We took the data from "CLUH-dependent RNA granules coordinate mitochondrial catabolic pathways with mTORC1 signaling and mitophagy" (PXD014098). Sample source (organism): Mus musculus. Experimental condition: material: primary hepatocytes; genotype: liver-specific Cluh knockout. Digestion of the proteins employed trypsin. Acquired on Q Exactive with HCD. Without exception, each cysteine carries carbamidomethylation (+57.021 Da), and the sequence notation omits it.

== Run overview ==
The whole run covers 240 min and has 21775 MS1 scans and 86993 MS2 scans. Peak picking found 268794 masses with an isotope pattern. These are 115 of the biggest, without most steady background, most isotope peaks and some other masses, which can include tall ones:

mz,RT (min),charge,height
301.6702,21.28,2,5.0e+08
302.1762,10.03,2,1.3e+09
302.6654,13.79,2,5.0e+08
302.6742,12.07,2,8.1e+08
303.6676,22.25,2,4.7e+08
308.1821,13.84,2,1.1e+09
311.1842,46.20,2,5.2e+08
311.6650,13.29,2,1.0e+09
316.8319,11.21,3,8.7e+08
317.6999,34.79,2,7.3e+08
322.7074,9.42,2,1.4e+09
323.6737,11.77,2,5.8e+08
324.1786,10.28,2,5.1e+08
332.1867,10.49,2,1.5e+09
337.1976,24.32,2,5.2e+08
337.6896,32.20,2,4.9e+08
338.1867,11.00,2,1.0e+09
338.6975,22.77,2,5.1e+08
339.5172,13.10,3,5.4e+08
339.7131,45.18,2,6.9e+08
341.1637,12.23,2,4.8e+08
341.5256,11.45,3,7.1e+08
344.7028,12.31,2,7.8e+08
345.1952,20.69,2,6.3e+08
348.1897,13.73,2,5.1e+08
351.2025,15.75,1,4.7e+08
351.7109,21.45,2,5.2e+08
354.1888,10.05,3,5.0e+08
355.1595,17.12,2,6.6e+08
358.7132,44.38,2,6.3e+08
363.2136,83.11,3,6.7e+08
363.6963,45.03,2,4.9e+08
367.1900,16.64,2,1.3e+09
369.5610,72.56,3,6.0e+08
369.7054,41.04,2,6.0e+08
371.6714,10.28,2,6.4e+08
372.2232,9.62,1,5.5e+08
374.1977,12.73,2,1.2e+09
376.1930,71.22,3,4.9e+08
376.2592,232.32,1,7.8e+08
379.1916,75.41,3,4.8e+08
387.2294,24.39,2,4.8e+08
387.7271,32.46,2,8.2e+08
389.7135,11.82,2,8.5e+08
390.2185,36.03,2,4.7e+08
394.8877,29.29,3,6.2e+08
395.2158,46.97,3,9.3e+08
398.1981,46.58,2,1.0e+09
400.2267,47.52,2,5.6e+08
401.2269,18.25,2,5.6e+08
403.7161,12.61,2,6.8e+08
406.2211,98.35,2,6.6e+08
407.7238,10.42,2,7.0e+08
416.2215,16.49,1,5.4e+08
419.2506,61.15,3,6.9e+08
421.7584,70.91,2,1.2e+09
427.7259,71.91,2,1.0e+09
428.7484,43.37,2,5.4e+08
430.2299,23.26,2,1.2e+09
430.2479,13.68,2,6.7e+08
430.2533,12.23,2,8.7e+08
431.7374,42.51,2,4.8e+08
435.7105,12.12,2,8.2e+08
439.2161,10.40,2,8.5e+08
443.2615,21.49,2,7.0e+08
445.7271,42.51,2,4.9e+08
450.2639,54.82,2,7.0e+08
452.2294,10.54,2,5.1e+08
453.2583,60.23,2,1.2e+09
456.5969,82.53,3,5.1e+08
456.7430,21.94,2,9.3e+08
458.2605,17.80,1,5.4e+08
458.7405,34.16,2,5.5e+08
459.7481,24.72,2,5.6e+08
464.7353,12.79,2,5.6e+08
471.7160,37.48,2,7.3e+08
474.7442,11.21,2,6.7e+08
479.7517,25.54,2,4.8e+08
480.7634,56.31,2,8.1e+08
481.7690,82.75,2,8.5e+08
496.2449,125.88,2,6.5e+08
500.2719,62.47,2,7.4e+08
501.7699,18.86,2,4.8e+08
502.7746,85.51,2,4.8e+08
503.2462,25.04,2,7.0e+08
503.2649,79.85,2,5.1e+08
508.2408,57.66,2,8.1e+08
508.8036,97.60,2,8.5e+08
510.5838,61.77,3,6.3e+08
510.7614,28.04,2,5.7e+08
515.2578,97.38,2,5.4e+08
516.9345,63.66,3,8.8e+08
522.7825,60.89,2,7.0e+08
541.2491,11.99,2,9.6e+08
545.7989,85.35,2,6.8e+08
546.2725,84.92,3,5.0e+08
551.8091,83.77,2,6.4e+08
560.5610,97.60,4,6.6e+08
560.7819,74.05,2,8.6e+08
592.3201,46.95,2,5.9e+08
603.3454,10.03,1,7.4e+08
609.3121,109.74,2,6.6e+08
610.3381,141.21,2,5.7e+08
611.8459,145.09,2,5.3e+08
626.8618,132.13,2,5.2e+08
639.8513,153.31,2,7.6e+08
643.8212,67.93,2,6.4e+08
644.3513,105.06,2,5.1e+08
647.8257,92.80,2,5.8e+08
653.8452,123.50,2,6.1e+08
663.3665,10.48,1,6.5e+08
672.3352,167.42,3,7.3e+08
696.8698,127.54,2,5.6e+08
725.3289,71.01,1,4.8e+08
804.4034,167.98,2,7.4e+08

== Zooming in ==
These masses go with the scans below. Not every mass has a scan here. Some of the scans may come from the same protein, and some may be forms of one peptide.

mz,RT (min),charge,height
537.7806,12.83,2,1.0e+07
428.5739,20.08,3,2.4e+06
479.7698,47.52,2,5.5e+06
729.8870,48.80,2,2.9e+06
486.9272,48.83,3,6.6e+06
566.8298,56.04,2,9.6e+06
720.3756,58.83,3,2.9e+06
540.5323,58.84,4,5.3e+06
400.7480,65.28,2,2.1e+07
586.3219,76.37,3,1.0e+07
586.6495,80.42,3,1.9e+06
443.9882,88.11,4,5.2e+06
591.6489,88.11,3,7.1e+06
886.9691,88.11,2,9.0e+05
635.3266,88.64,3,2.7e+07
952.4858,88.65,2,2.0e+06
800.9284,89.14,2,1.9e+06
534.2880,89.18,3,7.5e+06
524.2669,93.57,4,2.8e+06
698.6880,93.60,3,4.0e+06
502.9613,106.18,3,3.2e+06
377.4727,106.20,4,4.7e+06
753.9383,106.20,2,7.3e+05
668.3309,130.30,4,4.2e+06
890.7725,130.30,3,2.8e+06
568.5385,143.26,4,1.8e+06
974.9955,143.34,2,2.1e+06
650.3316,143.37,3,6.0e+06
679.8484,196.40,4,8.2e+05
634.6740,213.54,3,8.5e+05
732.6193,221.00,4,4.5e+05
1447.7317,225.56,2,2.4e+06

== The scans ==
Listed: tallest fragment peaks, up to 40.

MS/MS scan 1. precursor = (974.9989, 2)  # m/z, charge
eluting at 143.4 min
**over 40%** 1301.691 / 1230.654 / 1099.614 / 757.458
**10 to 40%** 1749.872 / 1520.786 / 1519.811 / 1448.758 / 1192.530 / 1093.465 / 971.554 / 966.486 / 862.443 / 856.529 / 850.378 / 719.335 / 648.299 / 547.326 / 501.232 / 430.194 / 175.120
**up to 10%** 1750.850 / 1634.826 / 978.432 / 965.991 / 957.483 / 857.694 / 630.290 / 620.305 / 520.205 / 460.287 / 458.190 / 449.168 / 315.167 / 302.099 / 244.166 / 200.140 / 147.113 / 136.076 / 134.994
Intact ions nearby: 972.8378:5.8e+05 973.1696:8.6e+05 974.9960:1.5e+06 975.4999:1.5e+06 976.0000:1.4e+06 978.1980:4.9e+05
Fragment matches: 175.120 [y1], 460.287 [y4], 547.326 [y5], 757.458 [y7], 856.529 [y8], 971.554 [y9], 1099.614 [y10], 1230.654 [y11], 1301.691 [y12], 1448.758 [y13], 1634.826 [y15], 200.140 [b2], 315.167 [b3], 430.194 [b4], 501.232 [b5], 648.299 [b6], 719.335 [b7], 850.378 [b8], 978.432 [b9], 1093.465 [b10], 1192.530 [b11], 630.290 [b6-H2O], 620.305 [a6], 965.991 [prec-H2O²⁺], 966.486 [prec-NH3²⁺], 302.099 [int. DDA], 449.168 [int. DDAF]
Best hit: AKDDAFAMQDVPLSSVVR, 99%
Protein: Large ribosomal subunit protein uL11m (Mrpl11, Q9CQF0)

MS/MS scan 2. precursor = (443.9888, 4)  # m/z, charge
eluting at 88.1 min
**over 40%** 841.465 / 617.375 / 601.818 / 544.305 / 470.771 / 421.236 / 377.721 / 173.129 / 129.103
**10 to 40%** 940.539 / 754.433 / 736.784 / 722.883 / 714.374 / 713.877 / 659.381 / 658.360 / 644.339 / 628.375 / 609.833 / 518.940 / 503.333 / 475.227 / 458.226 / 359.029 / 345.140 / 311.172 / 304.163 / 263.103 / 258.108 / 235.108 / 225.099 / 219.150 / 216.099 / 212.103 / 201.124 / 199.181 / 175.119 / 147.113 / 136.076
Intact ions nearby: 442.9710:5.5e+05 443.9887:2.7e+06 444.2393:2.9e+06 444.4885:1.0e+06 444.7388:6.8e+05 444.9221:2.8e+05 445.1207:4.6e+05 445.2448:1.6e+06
Fragment matches: 147.113 [y1], 503.333 [y4], 617.375 [y5], 754.433 [y6], 377.721 [y6²⁺], 841.465 [y7], 421.236 [y7²⁺], 940.539 [y8], 470.771 [y8²⁺], 544.305 [y9²⁺], 601.818 [y10²⁺], 658.360 [y11²⁺], 722.883 [y12²⁺], 201.124 [b2], 458.226 [b4], 129.103 [y1-H2O], 713.877 [y12-H2O²⁺], 714.374 [y12-NH3²⁺], 311.172 [b3-H2O], 173.129 [a2], 216.099 [int. SQ], 225.099 [int. SH], 235.108 [int. DF-CO], 258.108 [int. QE], 263.103 [int. DF], 345.140 [int. SQE]
Best hit: LSQELDFVSHNVRTK, 99%
Protein: Nucleobindin-1 (Nucb1, Q02819)

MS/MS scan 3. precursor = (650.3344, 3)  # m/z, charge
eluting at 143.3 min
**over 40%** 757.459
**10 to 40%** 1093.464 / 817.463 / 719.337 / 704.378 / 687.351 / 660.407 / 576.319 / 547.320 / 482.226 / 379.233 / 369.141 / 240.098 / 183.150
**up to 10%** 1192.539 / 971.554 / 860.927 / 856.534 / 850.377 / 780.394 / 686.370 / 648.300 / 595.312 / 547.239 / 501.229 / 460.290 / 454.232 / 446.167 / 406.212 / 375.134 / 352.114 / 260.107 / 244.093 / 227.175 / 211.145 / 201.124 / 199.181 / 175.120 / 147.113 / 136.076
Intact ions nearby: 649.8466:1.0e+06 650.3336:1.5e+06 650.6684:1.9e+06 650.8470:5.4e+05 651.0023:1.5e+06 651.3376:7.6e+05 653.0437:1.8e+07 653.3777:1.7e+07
Same neutral mass as scan 1, at another charge and at about the same time. Recurring here: that scan's b10, b11, y1, y4, y5, y7, y8 and y9.
Fragment matches: 175.120 [y1], 460.290 [y4], 547.320 [y5], 660.407 [y6], 757.459 [y7], 379.233 [y7²⁺], 856.534 [y8], 971.554 [y9], 501.229 [b5], 648.300 [b6], 719.337 [b7], 850.377 [b8], 1093.464 [b10], 547.239 [b10²⁺], 1192.539 [b11], 183.150 [int. PL-CO], 201.124 [int. LS], 211.145 [int. PL], 244.093 [int. QD], 260.107 [int. MQ], 375.134 [int. MQD]
Best hit: AKDDAFAMQDVPLSSVVR, 99%
Protein: Large ribosomal subunit protein uL11m (Mrpl11, Q9CQF0)

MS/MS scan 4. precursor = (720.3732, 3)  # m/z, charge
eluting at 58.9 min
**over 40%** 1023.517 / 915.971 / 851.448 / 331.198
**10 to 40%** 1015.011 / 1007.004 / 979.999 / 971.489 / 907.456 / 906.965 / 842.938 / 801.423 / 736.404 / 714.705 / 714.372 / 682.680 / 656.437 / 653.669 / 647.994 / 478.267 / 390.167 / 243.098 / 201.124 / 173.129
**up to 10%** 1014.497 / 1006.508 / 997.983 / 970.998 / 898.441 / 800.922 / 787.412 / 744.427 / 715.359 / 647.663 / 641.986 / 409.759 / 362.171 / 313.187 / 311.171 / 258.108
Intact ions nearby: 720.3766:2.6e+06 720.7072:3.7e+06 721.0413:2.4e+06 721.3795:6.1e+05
Fragment matches: 736.404 [y13²⁺], 800.922 [y14²⁺], 851.448 [y15²⁺], 915.971 [y16²⁺], 979.999 [y17²⁺], 653.669 [y17³⁺], 1023.517 [y18²⁺], 682.680 [y18³⁺], 201.124 [b2], 842.938 [b15²⁺], 907.456 [b16²⁺], 1007.004 [b18²⁺], 906.965 [y16-H2O²⁺], 970.998 [y17-H2O²⁺], 971.489 [y17-NH3²⁺], 1015.011 [y18-NH3²⁺], 311.171 [b3-H2O], 173.129 [a2], 714.372 [prec-H2O³⁺], 714.705 [prec-NH3³⁺], 258.108 [int. QE], 801.423 [y14²⁺ M+1]
Best hit: LSQETEALGRSQDRLEAQK, 99%
Protein: Nucleobindin-1 (Nucb1, Q02819)

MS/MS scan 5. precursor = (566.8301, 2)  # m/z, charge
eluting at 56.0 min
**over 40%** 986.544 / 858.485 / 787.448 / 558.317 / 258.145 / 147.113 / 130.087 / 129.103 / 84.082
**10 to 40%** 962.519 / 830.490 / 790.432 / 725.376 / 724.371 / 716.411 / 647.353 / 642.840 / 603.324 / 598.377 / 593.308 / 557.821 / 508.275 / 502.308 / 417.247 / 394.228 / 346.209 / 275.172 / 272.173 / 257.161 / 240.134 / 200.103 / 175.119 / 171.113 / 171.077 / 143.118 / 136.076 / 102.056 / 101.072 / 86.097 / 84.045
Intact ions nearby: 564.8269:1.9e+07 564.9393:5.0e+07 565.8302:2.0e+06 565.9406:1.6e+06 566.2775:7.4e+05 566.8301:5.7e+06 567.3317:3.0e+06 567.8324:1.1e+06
Fragment matches: 147.113 [y1], 275.172 [y2], 346.209 [y3], 417.247 [y4], 502.308 [y9²⁺], 603.324 [b5], 716.411 [b6], 787.448 [b7], 394.228 [b7²⁺], 858.485 [b8], 986.544 [b9], 129.103 [y1-H2O], 130.087 [y1-NH3], 257.161 [y2-H2O], 258.145 [y2-NH3], 102.056 [a1], 830.490 [a8], 557.821 [prec-H2O²⁺], 558.317 [prec-NH3²⁺], 143.118 [int. AV-CO], 171.113 [int. AV], 200.103 [int. AQ], 84.045 [imm E-H2O], 84.082 [imm K-NH3], 86.097 [imm L/I], 101.072 [imm Q]
Best hit: ERAVFLAAQK, 98%
Protein: Large ribosomal subunit protein uL11m (Mrpl11, Q9CQF0)

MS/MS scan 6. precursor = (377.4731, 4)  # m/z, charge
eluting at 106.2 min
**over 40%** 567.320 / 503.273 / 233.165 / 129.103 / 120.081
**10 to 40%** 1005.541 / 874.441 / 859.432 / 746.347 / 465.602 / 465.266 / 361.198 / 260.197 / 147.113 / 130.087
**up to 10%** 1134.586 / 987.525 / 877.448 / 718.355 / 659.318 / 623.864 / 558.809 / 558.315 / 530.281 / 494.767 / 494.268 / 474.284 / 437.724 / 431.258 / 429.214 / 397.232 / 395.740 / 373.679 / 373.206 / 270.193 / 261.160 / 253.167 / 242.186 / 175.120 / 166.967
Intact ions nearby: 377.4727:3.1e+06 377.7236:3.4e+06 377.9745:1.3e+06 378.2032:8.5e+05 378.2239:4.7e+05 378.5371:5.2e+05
Fragment matches: 147.113 [y1], 260.197 [y2], 397.232 [y6²⁺], 1005.541 [y8], 503.273 [y8²⁺], 567.320 [y9²⁺], 623.864 [y10²⁺], 465.266 [y11³⁺], 261.160 [b2], 129.103 [y1-H2O], 130.087 [y1-NH3], 242.186 [y2-H2O], 987.525 [y8-H2O], 494.268 [y8-H2O²⁺], 558.315 [y9-H2O²⁺], 558.809 [y9-NH3²⁺], 233.165 [a2], 746.347 [int. PDRTFE], 120.081 [imm F], 465.602 [y11³⁺ M+1]
Best hit: IFIKPDRTFELK, 99%
Protein: Large ribosomal subunit protein uL11m (Mrpl11, Q9CQF0)

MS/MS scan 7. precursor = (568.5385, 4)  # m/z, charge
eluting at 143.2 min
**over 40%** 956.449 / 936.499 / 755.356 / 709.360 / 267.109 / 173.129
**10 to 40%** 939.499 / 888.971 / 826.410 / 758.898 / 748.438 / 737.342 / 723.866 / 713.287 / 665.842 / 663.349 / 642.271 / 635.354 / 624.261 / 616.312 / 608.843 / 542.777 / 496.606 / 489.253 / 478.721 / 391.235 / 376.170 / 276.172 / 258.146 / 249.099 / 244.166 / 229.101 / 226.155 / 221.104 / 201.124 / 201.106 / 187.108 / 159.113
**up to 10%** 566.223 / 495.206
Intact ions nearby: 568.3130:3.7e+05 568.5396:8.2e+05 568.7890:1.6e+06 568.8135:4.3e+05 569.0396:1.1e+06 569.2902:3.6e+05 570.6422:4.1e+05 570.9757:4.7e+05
Fragment matches: 244.166 [y2], 391.235 [y3], 956.449 [y8], 542.777 [y9²⁺], 616.312 [y10²⁺], 665.842 [y11²⁺], 709.360 [y12²⁺], 758.898 [y13²⁺], 888.971 [y15²⁺], 267.109 [b2], 495.206 [b4], 642.271 [b5], 755.356 [b6], 226.155 [y2-H2O], 249.099 [b2-H2O], 624.261 [b5-H2O], 737.342 [b6-H2O], 159.113 [int. VS-CO], 187.108 [int. VS], 201.106 [int. PM-CO], 229.101 [int. PM], 276.172 [int. FK], 376.170 [int. PMF], 489.253 [int. PMFL], 566.223 [int. PESHD], 713.287 [int. PESHDF]
Best hit: EHPMFLVSVFKPESHDFPK, 99%
Protein: Immunity-related GTPase family M protein 2 (Irgm2, A0A140LIF8)

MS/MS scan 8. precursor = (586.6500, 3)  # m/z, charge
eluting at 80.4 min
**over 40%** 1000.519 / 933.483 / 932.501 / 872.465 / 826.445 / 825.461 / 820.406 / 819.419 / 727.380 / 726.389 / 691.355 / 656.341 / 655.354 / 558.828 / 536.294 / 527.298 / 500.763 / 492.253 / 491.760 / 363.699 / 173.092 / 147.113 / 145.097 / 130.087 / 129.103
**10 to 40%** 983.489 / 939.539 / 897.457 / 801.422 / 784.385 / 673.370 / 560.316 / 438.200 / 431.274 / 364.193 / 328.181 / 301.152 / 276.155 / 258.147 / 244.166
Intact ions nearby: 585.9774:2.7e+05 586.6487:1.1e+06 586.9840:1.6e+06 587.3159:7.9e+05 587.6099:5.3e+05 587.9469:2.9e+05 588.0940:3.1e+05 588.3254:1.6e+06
Fragment matches: 147.113 [y1], 431.274 [y3], 560.316 [y4], 691.355 [y5], 820.406 [y6], 933.483 [y7], 801.422 [y13²⁺], 527.298 [b4], 655.354 [b5], 328.181 [b5²⁺], 726.389 [b6], 363.699 [b6²⁺], 825.461 [b7], 129.103 [y1-H2O], 130.087 [y1-NH3]
Best hit: RELQQAVLQ[Deamidated]MEQRK, 65%; or RELQQ[Deamidated]AVLQMEQRK, 10%
The peaks do not settle the modification site.
Protein: Nucleobindin-1 (Nucb1, Q02819), if the peptide is right

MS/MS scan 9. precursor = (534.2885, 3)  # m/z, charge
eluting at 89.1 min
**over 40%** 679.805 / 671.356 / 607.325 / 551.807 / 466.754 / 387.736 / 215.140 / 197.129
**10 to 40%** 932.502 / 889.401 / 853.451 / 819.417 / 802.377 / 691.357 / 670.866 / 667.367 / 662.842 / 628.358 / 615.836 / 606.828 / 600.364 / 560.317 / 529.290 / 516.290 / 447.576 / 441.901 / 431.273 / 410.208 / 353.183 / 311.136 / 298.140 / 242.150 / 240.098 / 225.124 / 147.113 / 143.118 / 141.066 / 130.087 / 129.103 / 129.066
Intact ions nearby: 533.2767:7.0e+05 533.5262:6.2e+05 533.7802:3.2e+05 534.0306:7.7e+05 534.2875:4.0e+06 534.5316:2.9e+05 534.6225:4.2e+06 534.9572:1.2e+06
Fragment matches: 147.113 [y1], 431.273 [y3], 560.317 [y4], 691.357 [y5], 819.417 [y6], 410.208 [y6²⁺], 932.502 [y7], 466.754 [y7²⁺], 516.290 [y8²⁺], 551.807 [y9²⁺], 615.836 [y10²⁺], 129.103 [y1-H2O], 130.087 [y1-NH3], 606.828 [y10-H2O²⁺], 607.325 [y10-NH3²⁺], 670.866 [y11-H2O²⁺], 671.356 [y11-NH3²⁺], 225.124 [b2-H2O], 353.183 [b3-H2O], 215.140 [a2], 242.150 [int. LQ]
Best hit: ELQQAVLQMEQRK, 99%
Protein: Nucleobindin-1 (Nucb1, Q02819)

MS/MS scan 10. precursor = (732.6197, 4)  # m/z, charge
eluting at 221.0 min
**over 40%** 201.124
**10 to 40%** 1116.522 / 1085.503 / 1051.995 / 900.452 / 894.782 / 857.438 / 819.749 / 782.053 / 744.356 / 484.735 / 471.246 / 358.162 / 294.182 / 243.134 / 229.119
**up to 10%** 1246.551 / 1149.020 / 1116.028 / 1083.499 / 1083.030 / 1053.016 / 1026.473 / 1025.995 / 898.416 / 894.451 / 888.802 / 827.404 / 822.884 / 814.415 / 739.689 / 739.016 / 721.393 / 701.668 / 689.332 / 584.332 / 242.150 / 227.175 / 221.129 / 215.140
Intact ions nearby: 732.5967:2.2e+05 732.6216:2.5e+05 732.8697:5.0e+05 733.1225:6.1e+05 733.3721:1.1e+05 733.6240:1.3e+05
Fragment matches: 294.182 [y2], 689.332 [y5], 484.735 [y8²⁺], 1083.499 [y9], 1246.551 [y10], 1051.995 [y18²⁺], 701.668 [y18³⁺], 1116.028 [y19²⁺], 744.356 [y19³⁺], 782.053 [y20³⁺], 819.749 [y21³⁺], 857.438 [y22³⁺], 900.452 [y23³⁺], 229.119 [b2], 358.162 [b3], 471.246 [b4], 584.332 [b5], 201.124 [a2], 215.140 [int. LE-CO], 227.175 [int. LL], 242.150 [int. IQ], 243.134 [int. LE]
Best hit: DLELLIQTATRDLAQYDAAHHEEFK, 90%
Protein: Nucleobindin-1 (Nucb1, Q02819)

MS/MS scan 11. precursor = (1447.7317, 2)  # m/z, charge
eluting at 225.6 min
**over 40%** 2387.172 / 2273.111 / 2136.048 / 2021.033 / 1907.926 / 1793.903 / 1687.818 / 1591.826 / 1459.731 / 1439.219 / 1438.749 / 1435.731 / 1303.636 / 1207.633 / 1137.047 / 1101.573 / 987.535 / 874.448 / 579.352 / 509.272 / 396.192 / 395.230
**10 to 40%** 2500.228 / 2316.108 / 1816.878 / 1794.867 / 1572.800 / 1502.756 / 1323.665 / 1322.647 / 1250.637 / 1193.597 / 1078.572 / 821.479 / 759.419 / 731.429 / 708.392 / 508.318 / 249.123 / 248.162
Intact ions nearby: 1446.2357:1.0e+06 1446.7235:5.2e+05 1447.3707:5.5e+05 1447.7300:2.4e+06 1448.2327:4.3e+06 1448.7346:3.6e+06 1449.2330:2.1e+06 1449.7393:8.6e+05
Fragment matches: 248.162 [y2], 395.230 [y3], 508.318 [y4], 579.352 [y5], 708.392 [y6], 821.479 [y7], 1078.572 [y9], 1207.633 [y10], 1322.647 [y11], 1435.731 [y12], 1591.826 [y14], 1793.903 [y16], 1907.926 [y17], 2021.033 [y18], 2136.048 [y19], 2273.111 [y20], 1137.047 [y20²⁺], 1193.597 [y21²⁺], 1323.665 [y23²⁺], 249.123 [b2], 396.192 [b3], 509.272 [b4], 759.419 [b6], 874.448 [b7], 987.535 [b8], 1101.573 [b9], 1303.636 [b11], 1459.731 [b13], 1572.800 [b14], 1687.818 [b15], 1816.878 [b16], 2316.108 [b20], 2387.172 [b21], 2500.228 [b22], 1250.637 [b22²⁺], 731.429 [a6], 1438.749 [prec-H2O²⁺], 1439.219 [prec-NH3²⁺]
Best hit: TFFILHDINSDGVLDEQELEALFTK, 99%
Protein: Nucleobindin-1 (Nucb1, Q02819)

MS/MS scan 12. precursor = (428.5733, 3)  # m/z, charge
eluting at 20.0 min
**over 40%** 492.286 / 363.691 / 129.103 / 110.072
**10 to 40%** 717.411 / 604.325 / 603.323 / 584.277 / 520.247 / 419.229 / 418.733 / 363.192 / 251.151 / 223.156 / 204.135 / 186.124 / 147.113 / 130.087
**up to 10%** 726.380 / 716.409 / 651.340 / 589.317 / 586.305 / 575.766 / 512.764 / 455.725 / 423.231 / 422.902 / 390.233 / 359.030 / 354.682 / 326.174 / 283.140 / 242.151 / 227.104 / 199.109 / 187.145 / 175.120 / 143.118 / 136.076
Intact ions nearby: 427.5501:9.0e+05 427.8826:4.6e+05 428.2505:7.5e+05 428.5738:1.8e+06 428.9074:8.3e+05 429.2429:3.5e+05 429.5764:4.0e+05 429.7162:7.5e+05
Fragment matches: 147.113 [y1], 492.286 [y8²⁺], 390.233 [y10³⁺], 512.764 [b9²⁺], 129.103 [y1-H2O], 130.087 [y1-NH3], 283.140 [b3-H2O], 422.902 [prec-NH3³⁺], 326.174 [int. PEV]
Best hit: DGKPEVNRQIK, 90%
Protein: Unconventional myosin-VI (Myo6, Q64331)

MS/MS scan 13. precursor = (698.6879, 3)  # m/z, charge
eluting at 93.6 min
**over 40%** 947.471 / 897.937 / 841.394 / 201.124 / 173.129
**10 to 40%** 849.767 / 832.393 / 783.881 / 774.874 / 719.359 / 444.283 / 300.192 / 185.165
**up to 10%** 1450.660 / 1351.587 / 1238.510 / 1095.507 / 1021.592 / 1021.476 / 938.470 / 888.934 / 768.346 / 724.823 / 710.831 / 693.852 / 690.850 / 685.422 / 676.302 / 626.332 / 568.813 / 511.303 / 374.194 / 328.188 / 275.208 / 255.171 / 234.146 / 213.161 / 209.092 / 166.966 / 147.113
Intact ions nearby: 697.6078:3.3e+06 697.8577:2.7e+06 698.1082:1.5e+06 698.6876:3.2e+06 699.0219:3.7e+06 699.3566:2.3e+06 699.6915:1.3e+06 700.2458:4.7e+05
Fragment matches: 147.113 [y1], 234.146 [y2], 444.283 [y4], 1021.592 [y10], 511.303 [y10²⁺], 568.813 [y11²⁺], 626.332 [y12²⁺], 690.850 [y13²⁺], 719.359 [y14²⁺], 783.881 [y15²⁺], 841.394 [y16²⁺], 897.937 [y17²⁺], 947.471 [y18²⁺], 201.124 [b2], 300.192 [b3], 774.874 [y15-H2O²⁺], 832.393 [y16-H2O²⁺], 888.934 [y17-H2O²⁺], 938.470 [y18-H2O²⁺], 173.129 [a2], 185.165 [int. LV-CO], 213.161 [int. LV], 328.188 [int. VID]
Best hit: SLVIDEGEDDLGRGGHPLSK, 99%
Protein: Copper chaperone for superoxide dismutase (Ccs, Q9WU84)

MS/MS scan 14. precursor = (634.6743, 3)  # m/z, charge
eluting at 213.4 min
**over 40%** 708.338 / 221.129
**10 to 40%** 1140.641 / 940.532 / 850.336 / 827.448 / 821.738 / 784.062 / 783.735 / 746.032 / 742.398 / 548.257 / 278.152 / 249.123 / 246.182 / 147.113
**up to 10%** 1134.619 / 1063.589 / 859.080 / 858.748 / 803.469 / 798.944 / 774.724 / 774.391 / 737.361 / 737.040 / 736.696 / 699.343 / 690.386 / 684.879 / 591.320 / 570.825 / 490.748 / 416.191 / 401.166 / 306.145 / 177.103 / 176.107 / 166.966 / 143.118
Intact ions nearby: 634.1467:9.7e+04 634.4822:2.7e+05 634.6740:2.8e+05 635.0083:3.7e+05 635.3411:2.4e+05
Fragment matches: 147.113 [y1], 278.152 [y2], 591.320 [y5], 690.386 [y6], 803.469 [y7], 940.532 [y8], 1140.641 [y10], 570.825 [y10²⁺], 684.879 [y12²⁺], 742.398 [y13²⁺], 798.944 [y14²⁺], 827.448 [y15²⁺], 249.123 [b2], 306.145 [b3], 221.129 [a2], 401.166 [int. GLDD]
Best hit: TFGLDDISLHLVALEMK, 99%
Protein: Immunity-related GTPase family M protein 2 (Irgm2, A0A140LIF8)

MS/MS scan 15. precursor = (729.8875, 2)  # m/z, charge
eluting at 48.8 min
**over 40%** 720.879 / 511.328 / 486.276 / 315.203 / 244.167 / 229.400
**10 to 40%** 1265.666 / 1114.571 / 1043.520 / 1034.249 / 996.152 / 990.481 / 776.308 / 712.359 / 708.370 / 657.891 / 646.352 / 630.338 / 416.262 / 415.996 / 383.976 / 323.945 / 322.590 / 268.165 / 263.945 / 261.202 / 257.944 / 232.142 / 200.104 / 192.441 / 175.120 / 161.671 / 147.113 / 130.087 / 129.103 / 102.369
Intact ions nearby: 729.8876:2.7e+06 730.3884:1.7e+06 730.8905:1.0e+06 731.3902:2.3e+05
Fragment matches: 175.120 [y1], 232.142 [y2], 416.262 [y4], 646.352 [y6], 990.481 [y9], 630.338 [y11²⁺], 200.104 [b2], 1043.520 [b9], 720.879 [prec-H2O²⁺]
Best hit: AQRLSQETEALGR, 99%
Protein: Nucleobindin-1 (Nucb1, Q02819)

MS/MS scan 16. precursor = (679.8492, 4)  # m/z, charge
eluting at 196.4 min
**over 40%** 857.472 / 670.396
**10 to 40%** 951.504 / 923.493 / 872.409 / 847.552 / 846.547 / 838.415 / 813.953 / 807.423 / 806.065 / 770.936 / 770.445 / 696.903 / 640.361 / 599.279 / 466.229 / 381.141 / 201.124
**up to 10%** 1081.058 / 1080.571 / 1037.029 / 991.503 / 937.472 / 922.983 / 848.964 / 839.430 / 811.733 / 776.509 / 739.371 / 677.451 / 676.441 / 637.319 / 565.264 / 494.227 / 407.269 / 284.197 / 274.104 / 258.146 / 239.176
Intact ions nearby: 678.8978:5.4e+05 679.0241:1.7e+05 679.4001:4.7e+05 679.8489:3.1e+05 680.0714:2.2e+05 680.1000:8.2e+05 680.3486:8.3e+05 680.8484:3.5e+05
Fragment matches: 599.279 [y5], 640.361 [y11²⁺], 696.903 [y12²⁺], 770.445 [y13²⁺], 813.953 [y14²⁺], 857.472 [y15²⁺], 922.983 [y16²⁺], 951.504 [y17²⁺], 1037.029 [y19²⁺], 811.733 [y23³⁺], 284.197 [b3], 872.409 [b10], 258.146 [y2-H2O], 848.964 [y15-NH3²⁺], 937.472 [b19-H2O²⁺], 201.124 [int. VT], 274.104 [int. TGD], 923.493 [y16²⁺ M+1]
Best hit: IAVTGDSGNGMSSFINALRLIGHEEK, 90%
Protein: Immunity-related GTPase family M protein 2 (Irgm2, A0A140LIF8)

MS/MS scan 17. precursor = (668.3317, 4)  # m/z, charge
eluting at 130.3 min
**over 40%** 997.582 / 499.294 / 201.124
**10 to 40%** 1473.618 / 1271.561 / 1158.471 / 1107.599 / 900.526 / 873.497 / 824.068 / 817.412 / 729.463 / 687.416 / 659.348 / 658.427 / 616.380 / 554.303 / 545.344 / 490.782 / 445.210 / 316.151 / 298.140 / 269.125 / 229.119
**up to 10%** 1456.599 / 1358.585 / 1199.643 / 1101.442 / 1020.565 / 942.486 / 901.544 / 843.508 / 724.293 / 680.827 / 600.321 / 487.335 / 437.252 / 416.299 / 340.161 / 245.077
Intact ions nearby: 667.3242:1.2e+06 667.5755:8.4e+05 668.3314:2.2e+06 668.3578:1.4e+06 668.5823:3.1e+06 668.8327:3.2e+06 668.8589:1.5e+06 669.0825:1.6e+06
Fragment matches: 416.299 [y3], 545.344 [y4], 658.427 [y5], 729.463 [y6], 843.508 [y7], 900.526 [y8], 997.582 [y9], 499.294 [y9²⁺], 1199.643 [y11], 600.321 [y11²⁺], 942.486 [y17²⁺], 824.068 [y22³⁺], 201.124 [b2], 316.151 [b3], 1358.585 [b12], 490.782 [y9-NH3²⁺], 298.140 [b3-H2O], 245.077 [int. DE], 269.125 [int. PGN], 340.161 [int. PGNA]
Best hit: SIDEDNLHTEFGISDPGNAIEIRK, 99%
Protein: Immunity-related GTPase family M protein 2 (Irgm2, A0A140LIF8)
Another precursor seems to contribute: EVSFWAELRAK (2+), giving 229.119 [b2], 487.335 [y4], 616.380 [y5], 687.416 [y6], 873.497 [y7], 1020.565 [y8], 1107.599 [y9]

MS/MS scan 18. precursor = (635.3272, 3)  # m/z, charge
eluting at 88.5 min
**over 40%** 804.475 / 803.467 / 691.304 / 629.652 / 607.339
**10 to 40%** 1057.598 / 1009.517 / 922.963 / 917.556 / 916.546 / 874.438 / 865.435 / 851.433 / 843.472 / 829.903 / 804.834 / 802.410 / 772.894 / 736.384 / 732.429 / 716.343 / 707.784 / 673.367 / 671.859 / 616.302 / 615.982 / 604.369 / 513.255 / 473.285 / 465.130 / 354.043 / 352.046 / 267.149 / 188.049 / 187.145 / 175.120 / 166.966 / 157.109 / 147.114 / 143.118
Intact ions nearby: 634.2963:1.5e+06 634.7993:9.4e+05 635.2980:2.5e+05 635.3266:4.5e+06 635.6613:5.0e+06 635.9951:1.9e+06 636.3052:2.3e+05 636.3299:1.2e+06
Fragment matches: 175.120 [y1], 473.285 [y4], 673.367 [y6], 802.410 [y7], 607.339 [y11²⁺], 671.859 [y12²⁺], 736.384 [y13²⁺], 874.438 [y15²⁺], 691.304 [b5], 616.302 [b10²⁺], 716.343 [b12²⁺], 772.894 [b13²⁺], 829.903 [b14²⁺], 865.435 [b15²⁺], 157.109 [y1-H2O], 629.652 [prec-NH3³⁺]
Best hit: RFEEELAAREAELNAR, 99%
Protein: Nucleobindin-1 (Nucb1, Q02819)

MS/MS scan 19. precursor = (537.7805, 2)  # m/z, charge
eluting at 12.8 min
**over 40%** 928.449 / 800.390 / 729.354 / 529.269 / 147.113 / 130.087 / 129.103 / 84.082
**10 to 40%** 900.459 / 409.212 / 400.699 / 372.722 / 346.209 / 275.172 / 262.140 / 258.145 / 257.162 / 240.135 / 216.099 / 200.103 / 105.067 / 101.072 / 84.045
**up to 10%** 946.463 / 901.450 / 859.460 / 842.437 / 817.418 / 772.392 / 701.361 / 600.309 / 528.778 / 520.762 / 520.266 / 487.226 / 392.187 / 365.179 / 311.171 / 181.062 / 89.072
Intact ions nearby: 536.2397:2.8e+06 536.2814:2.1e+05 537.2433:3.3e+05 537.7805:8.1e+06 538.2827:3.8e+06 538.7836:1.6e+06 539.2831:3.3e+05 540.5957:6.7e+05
Fragment matches: 147.113 [y1], 275.172 [y2], 346.209 [y3], 372.722 [y6²⁺], 859.460 [y7], 216.099 [b2], 487.226 [b4], 600.309 [b5], 729.354 [b6], 365.179 [b6²⁺], 800.390 [b7], 400.699 [b7²⁺], 928.449 [b8], 129.103 [y1-H2O], 130.087 [y1-NH3], 257.162 [y2-H2O], 258.145 [y2-NH3], 842.437 [y7-NH3], 392.187 [b7-NH3²⁺], 701.361 [a6], 772.392 [a7], 900.459 [a8], 528.778 [prec-H2O²⁺], 529.269 [prec-NH3²⁺], 200.103 [int. AQ], 84.045 [imm E-H2O], 84.082 [imm K-NH3], 101.072 [imm Q]
Best hit: SQDRLEAQK, 99%
Protein: Nucleobindin-1 (Nucb1, Q02819)

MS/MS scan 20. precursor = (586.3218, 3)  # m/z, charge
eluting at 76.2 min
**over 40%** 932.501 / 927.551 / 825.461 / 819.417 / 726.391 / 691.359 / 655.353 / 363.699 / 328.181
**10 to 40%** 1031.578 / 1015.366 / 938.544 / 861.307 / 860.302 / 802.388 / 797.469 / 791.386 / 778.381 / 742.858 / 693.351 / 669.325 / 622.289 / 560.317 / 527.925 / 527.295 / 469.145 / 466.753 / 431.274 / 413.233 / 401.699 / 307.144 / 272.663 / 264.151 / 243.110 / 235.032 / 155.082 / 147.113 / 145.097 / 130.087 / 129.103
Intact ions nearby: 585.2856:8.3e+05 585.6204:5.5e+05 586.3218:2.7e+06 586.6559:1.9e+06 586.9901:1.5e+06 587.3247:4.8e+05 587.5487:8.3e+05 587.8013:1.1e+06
Relative to scan 9, this peptide measures about 156.10 Da heavier. The peaks in common include that scan's y1, y3, y4, y5, y6, y7 and y7²⁺.
Fragment matches: 147.113 [y1], 431.274 [y3], 560.317 [y4], 691.359 [y5], 819.417 [y6], 932.501 [y7], 466.753 [y7²⁺], 1031.578 [y8], 527.295 [b4], 264.151 [b4²⁺], 655.353 [b5], 328.181 [b5²⁺], 726.391 [b6], 363.699 [b6²⁺], 825.461 [b7], 413.233 [b7²⁺], 938.544 [b8], 129.103 [y1-H2O], 130.087 [y1-NH3], 802.388 [y6-NH3], 401.699 [y6-NH3²⁺], 797.469 [a7]
Best hit: RELQQAVLQMEQRK, 99%
Protein: Nucleobindin-1 (Nucb1, Q02819)

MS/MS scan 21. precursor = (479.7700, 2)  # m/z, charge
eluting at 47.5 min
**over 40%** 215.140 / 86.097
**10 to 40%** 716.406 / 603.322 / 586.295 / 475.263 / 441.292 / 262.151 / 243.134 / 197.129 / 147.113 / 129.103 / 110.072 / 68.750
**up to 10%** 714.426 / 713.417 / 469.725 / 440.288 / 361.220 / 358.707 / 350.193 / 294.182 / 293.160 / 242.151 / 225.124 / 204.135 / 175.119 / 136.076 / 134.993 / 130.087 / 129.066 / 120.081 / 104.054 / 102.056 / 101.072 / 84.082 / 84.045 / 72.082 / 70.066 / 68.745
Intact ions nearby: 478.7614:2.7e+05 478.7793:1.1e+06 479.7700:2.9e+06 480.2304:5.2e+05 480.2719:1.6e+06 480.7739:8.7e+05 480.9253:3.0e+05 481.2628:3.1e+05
Fragment matches: 175.119 [y1], 262.151 [y2], 361.220 [y3], 475.263 [y4], 603.322 [y5], 716.406 [y6], 358.707 [y6²⁺], 243.134 [b2], 586.295 [y5-NH3], 293.160 [y5-H2O²⁺], 350.193 [y6-NH3²⁺], 225.124 [b2-H2O], 102.056 [a1], 215.140 [a2], 242.151 [int. IQ], 72.082 [imm V], 84.045 [imm E-H2O], 86.097 [imm L/I], 101.072 [imm Q]
Best hit: EIIQNVSR, 99%
Protein: Immunity-related GTPase family M protein 2 (Irgm2, A0A140LIF8)

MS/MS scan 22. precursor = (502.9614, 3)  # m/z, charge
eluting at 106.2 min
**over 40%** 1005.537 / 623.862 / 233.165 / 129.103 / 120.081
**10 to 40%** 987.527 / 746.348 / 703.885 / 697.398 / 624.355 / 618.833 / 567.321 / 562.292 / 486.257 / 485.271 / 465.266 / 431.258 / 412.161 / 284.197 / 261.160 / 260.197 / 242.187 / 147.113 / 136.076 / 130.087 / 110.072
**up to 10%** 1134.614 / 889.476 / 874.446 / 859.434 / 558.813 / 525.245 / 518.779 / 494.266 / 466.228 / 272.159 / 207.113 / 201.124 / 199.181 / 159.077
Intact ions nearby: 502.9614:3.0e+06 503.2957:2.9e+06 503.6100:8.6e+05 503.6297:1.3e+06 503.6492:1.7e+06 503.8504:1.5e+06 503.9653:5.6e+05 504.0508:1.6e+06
Same neutral mass as scan 6, in a different charge state and at about the same time. Shared peaks include scan 6's b2, y1, y2, y8, y9²⁺, y10²⁺ and y11³⁺.
Fragment matches: 147.113 [y1], 260.197 [y2], 1005.537 [y8], 567.321 [y9²⁺], 623.862 [y10²⁺], 697.398 [y11²⁺], 465.266 [y11³⁺], 261.160 [b2], 129.103 [y1-H2O], 130.087 [y1-NH3], 242.187 [y2-H2O], 987.527 [y8-H2O], 494.266 [y8-H2O²⁺], 233.165 [a2], 746.348 [int. PDRTFE], 120.081 [imm F]
Best hit: IFIKPDRTFELK, 99%
Protein: Large ribosomal subunit protein uL11m (Mrpl11, Q9CQF0)

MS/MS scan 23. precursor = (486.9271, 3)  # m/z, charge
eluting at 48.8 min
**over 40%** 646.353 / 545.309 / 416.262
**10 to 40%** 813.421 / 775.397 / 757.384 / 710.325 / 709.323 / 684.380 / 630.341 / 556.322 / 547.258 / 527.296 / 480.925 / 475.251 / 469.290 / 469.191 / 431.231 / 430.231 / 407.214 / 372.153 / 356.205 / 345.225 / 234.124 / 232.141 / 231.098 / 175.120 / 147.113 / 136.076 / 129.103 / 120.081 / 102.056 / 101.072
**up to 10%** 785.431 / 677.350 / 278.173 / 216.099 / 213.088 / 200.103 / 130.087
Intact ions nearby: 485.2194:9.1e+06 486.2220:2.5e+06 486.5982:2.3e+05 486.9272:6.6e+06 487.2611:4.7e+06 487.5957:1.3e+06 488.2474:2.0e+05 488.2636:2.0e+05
Same neutral mass as scan 15, at another charge and at about the same time. The peaks in common include that scan's b2, y1, y2, y4, y6 and y11²⁺.
Fragment matches: 175.120 [y1], 232.141 [y2], 345.225 [y3], 416.262 [y4], 545.309 [y5], 646.353 [y6], 775.397 [y7], 630.341 [y11²⁺], 200.103 [b2], 356.205 [b3], 469.290 [b4], 556.322 [b5], 684.380 [b6], 813.421 [b7], 407.214 [b7²⁺], 527.296 [y5-H2O], 757.384 [y7-H2O], 785.431 [a7], 480.925 [prec-H2O³⁺], 213.088 [int. ET-H2O], 216.099 [int. SQ], 231.098 [int. ET], 101.072 [imm Q], 102.056 [imm E]
Best hit: AQRLSQETEALGR, 99%
Protein: Nucleobindin-1 (Nucb1, Q02819)

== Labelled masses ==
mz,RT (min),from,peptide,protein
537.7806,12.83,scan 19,SQDRLEAQK,Nucb1
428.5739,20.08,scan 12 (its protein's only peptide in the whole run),DGKPEVNRQIK,Myo6 (rests on one peptide)
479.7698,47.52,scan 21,EIIQNVSR,Irgm2
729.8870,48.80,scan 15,AQRLSQETEALGR,Nucb1
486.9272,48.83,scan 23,AQRLSQETEALGR,Nucb1
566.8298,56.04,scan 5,ERAVFLAAQK,Mrpl11
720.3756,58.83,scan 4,LSQETEALGRSQDRLEAQK,Nucb1
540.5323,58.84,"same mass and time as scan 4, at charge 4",LSQETEALGRSQDRLEAQK,Nucb1
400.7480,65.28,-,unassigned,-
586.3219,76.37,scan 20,RELQQAVLQMEQRK,Nucb1
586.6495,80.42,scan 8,RELQQAVLQ[Deamidated]MEQRK (uncertain),"Nucb1, if the peptide is right"
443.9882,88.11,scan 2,LSQELDFVSHNVRTK,Nucb1
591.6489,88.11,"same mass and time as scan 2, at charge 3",LSQELDFVSHNVRTK,Nucb1
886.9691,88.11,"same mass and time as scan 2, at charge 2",LSQELDFVSHNVRTK,Nucb1
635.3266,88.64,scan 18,RFEEELAAREAELNAR,Nucb1
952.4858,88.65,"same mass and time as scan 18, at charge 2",RFEEELAAREAELNAR,Nucb1
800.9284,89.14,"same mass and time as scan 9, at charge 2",ELQQAVLQMEQRK,Nucb1
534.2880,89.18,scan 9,ELQQAVLQMEQRK,Nucb1
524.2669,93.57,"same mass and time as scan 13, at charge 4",SLVIDEGEDDLGRGGHPLSK,Ccs
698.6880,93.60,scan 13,SLVIDEGEDDLGRGGHPLSK,Ccs
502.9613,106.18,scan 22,IFIKPDRTFELK,Mrpl11
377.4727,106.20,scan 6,IFIKPDRTFELK,Mrpl11
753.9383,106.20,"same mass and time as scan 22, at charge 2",IFIKPDRTFELK,Mrpl11
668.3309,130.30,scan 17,SIDEDNLHTEFGISDPGNAIEIRK,Irgm2
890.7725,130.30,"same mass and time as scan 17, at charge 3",SIDEDNLHTEFGISDPGNAIEIRK,Irgm2
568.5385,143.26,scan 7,EHPMFLVSVFKPESHDFPK,Irgm2
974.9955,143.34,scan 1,AKDDAFAMQDVPLSSVVR,Mrpl11
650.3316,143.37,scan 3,AKDDAFAMQDVPLSSVVR,Mrpl11
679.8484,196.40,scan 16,IAVTGDSGNGMSSFINALRLIGHEEK,Irgm2
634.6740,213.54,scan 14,TFGLDDISLHLVALEMK,Irgm2
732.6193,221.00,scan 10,DLELLIQTATRDLAQYDAAHHEEFK,Nucb1
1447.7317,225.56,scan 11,TFFILHDINSDGVLDEQELEALFTK,Nucb1

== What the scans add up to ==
- Scans 1, 3, 5, 6 and 22: 3 peptides of Large ribosomal subunit protein uL11m (Mrpl11, Q9CQF0). These scans cover residues 70-81, 125-142 and 170-179 of its 192 residues.
- Scans 2, 4, 9, 10, 11, 15, 18, 19, 20 and 23: 9 peptides of Nucleobindin-1 (Nucb1, Q02819). These scans cover residues 84-98, 152-176, 246-270 and 348-399 of its 459 residues. Scan 8 may belong here too.
- Scans 7, 14, 16, 17 and 21: 5 peptides of Immunity-related GTPase family M protein 2 (Irgm2, A0A140LIF8). These scans cover residues 55-62, 67-92, 213-231, 270-293 and 298-314 of its 395 residues.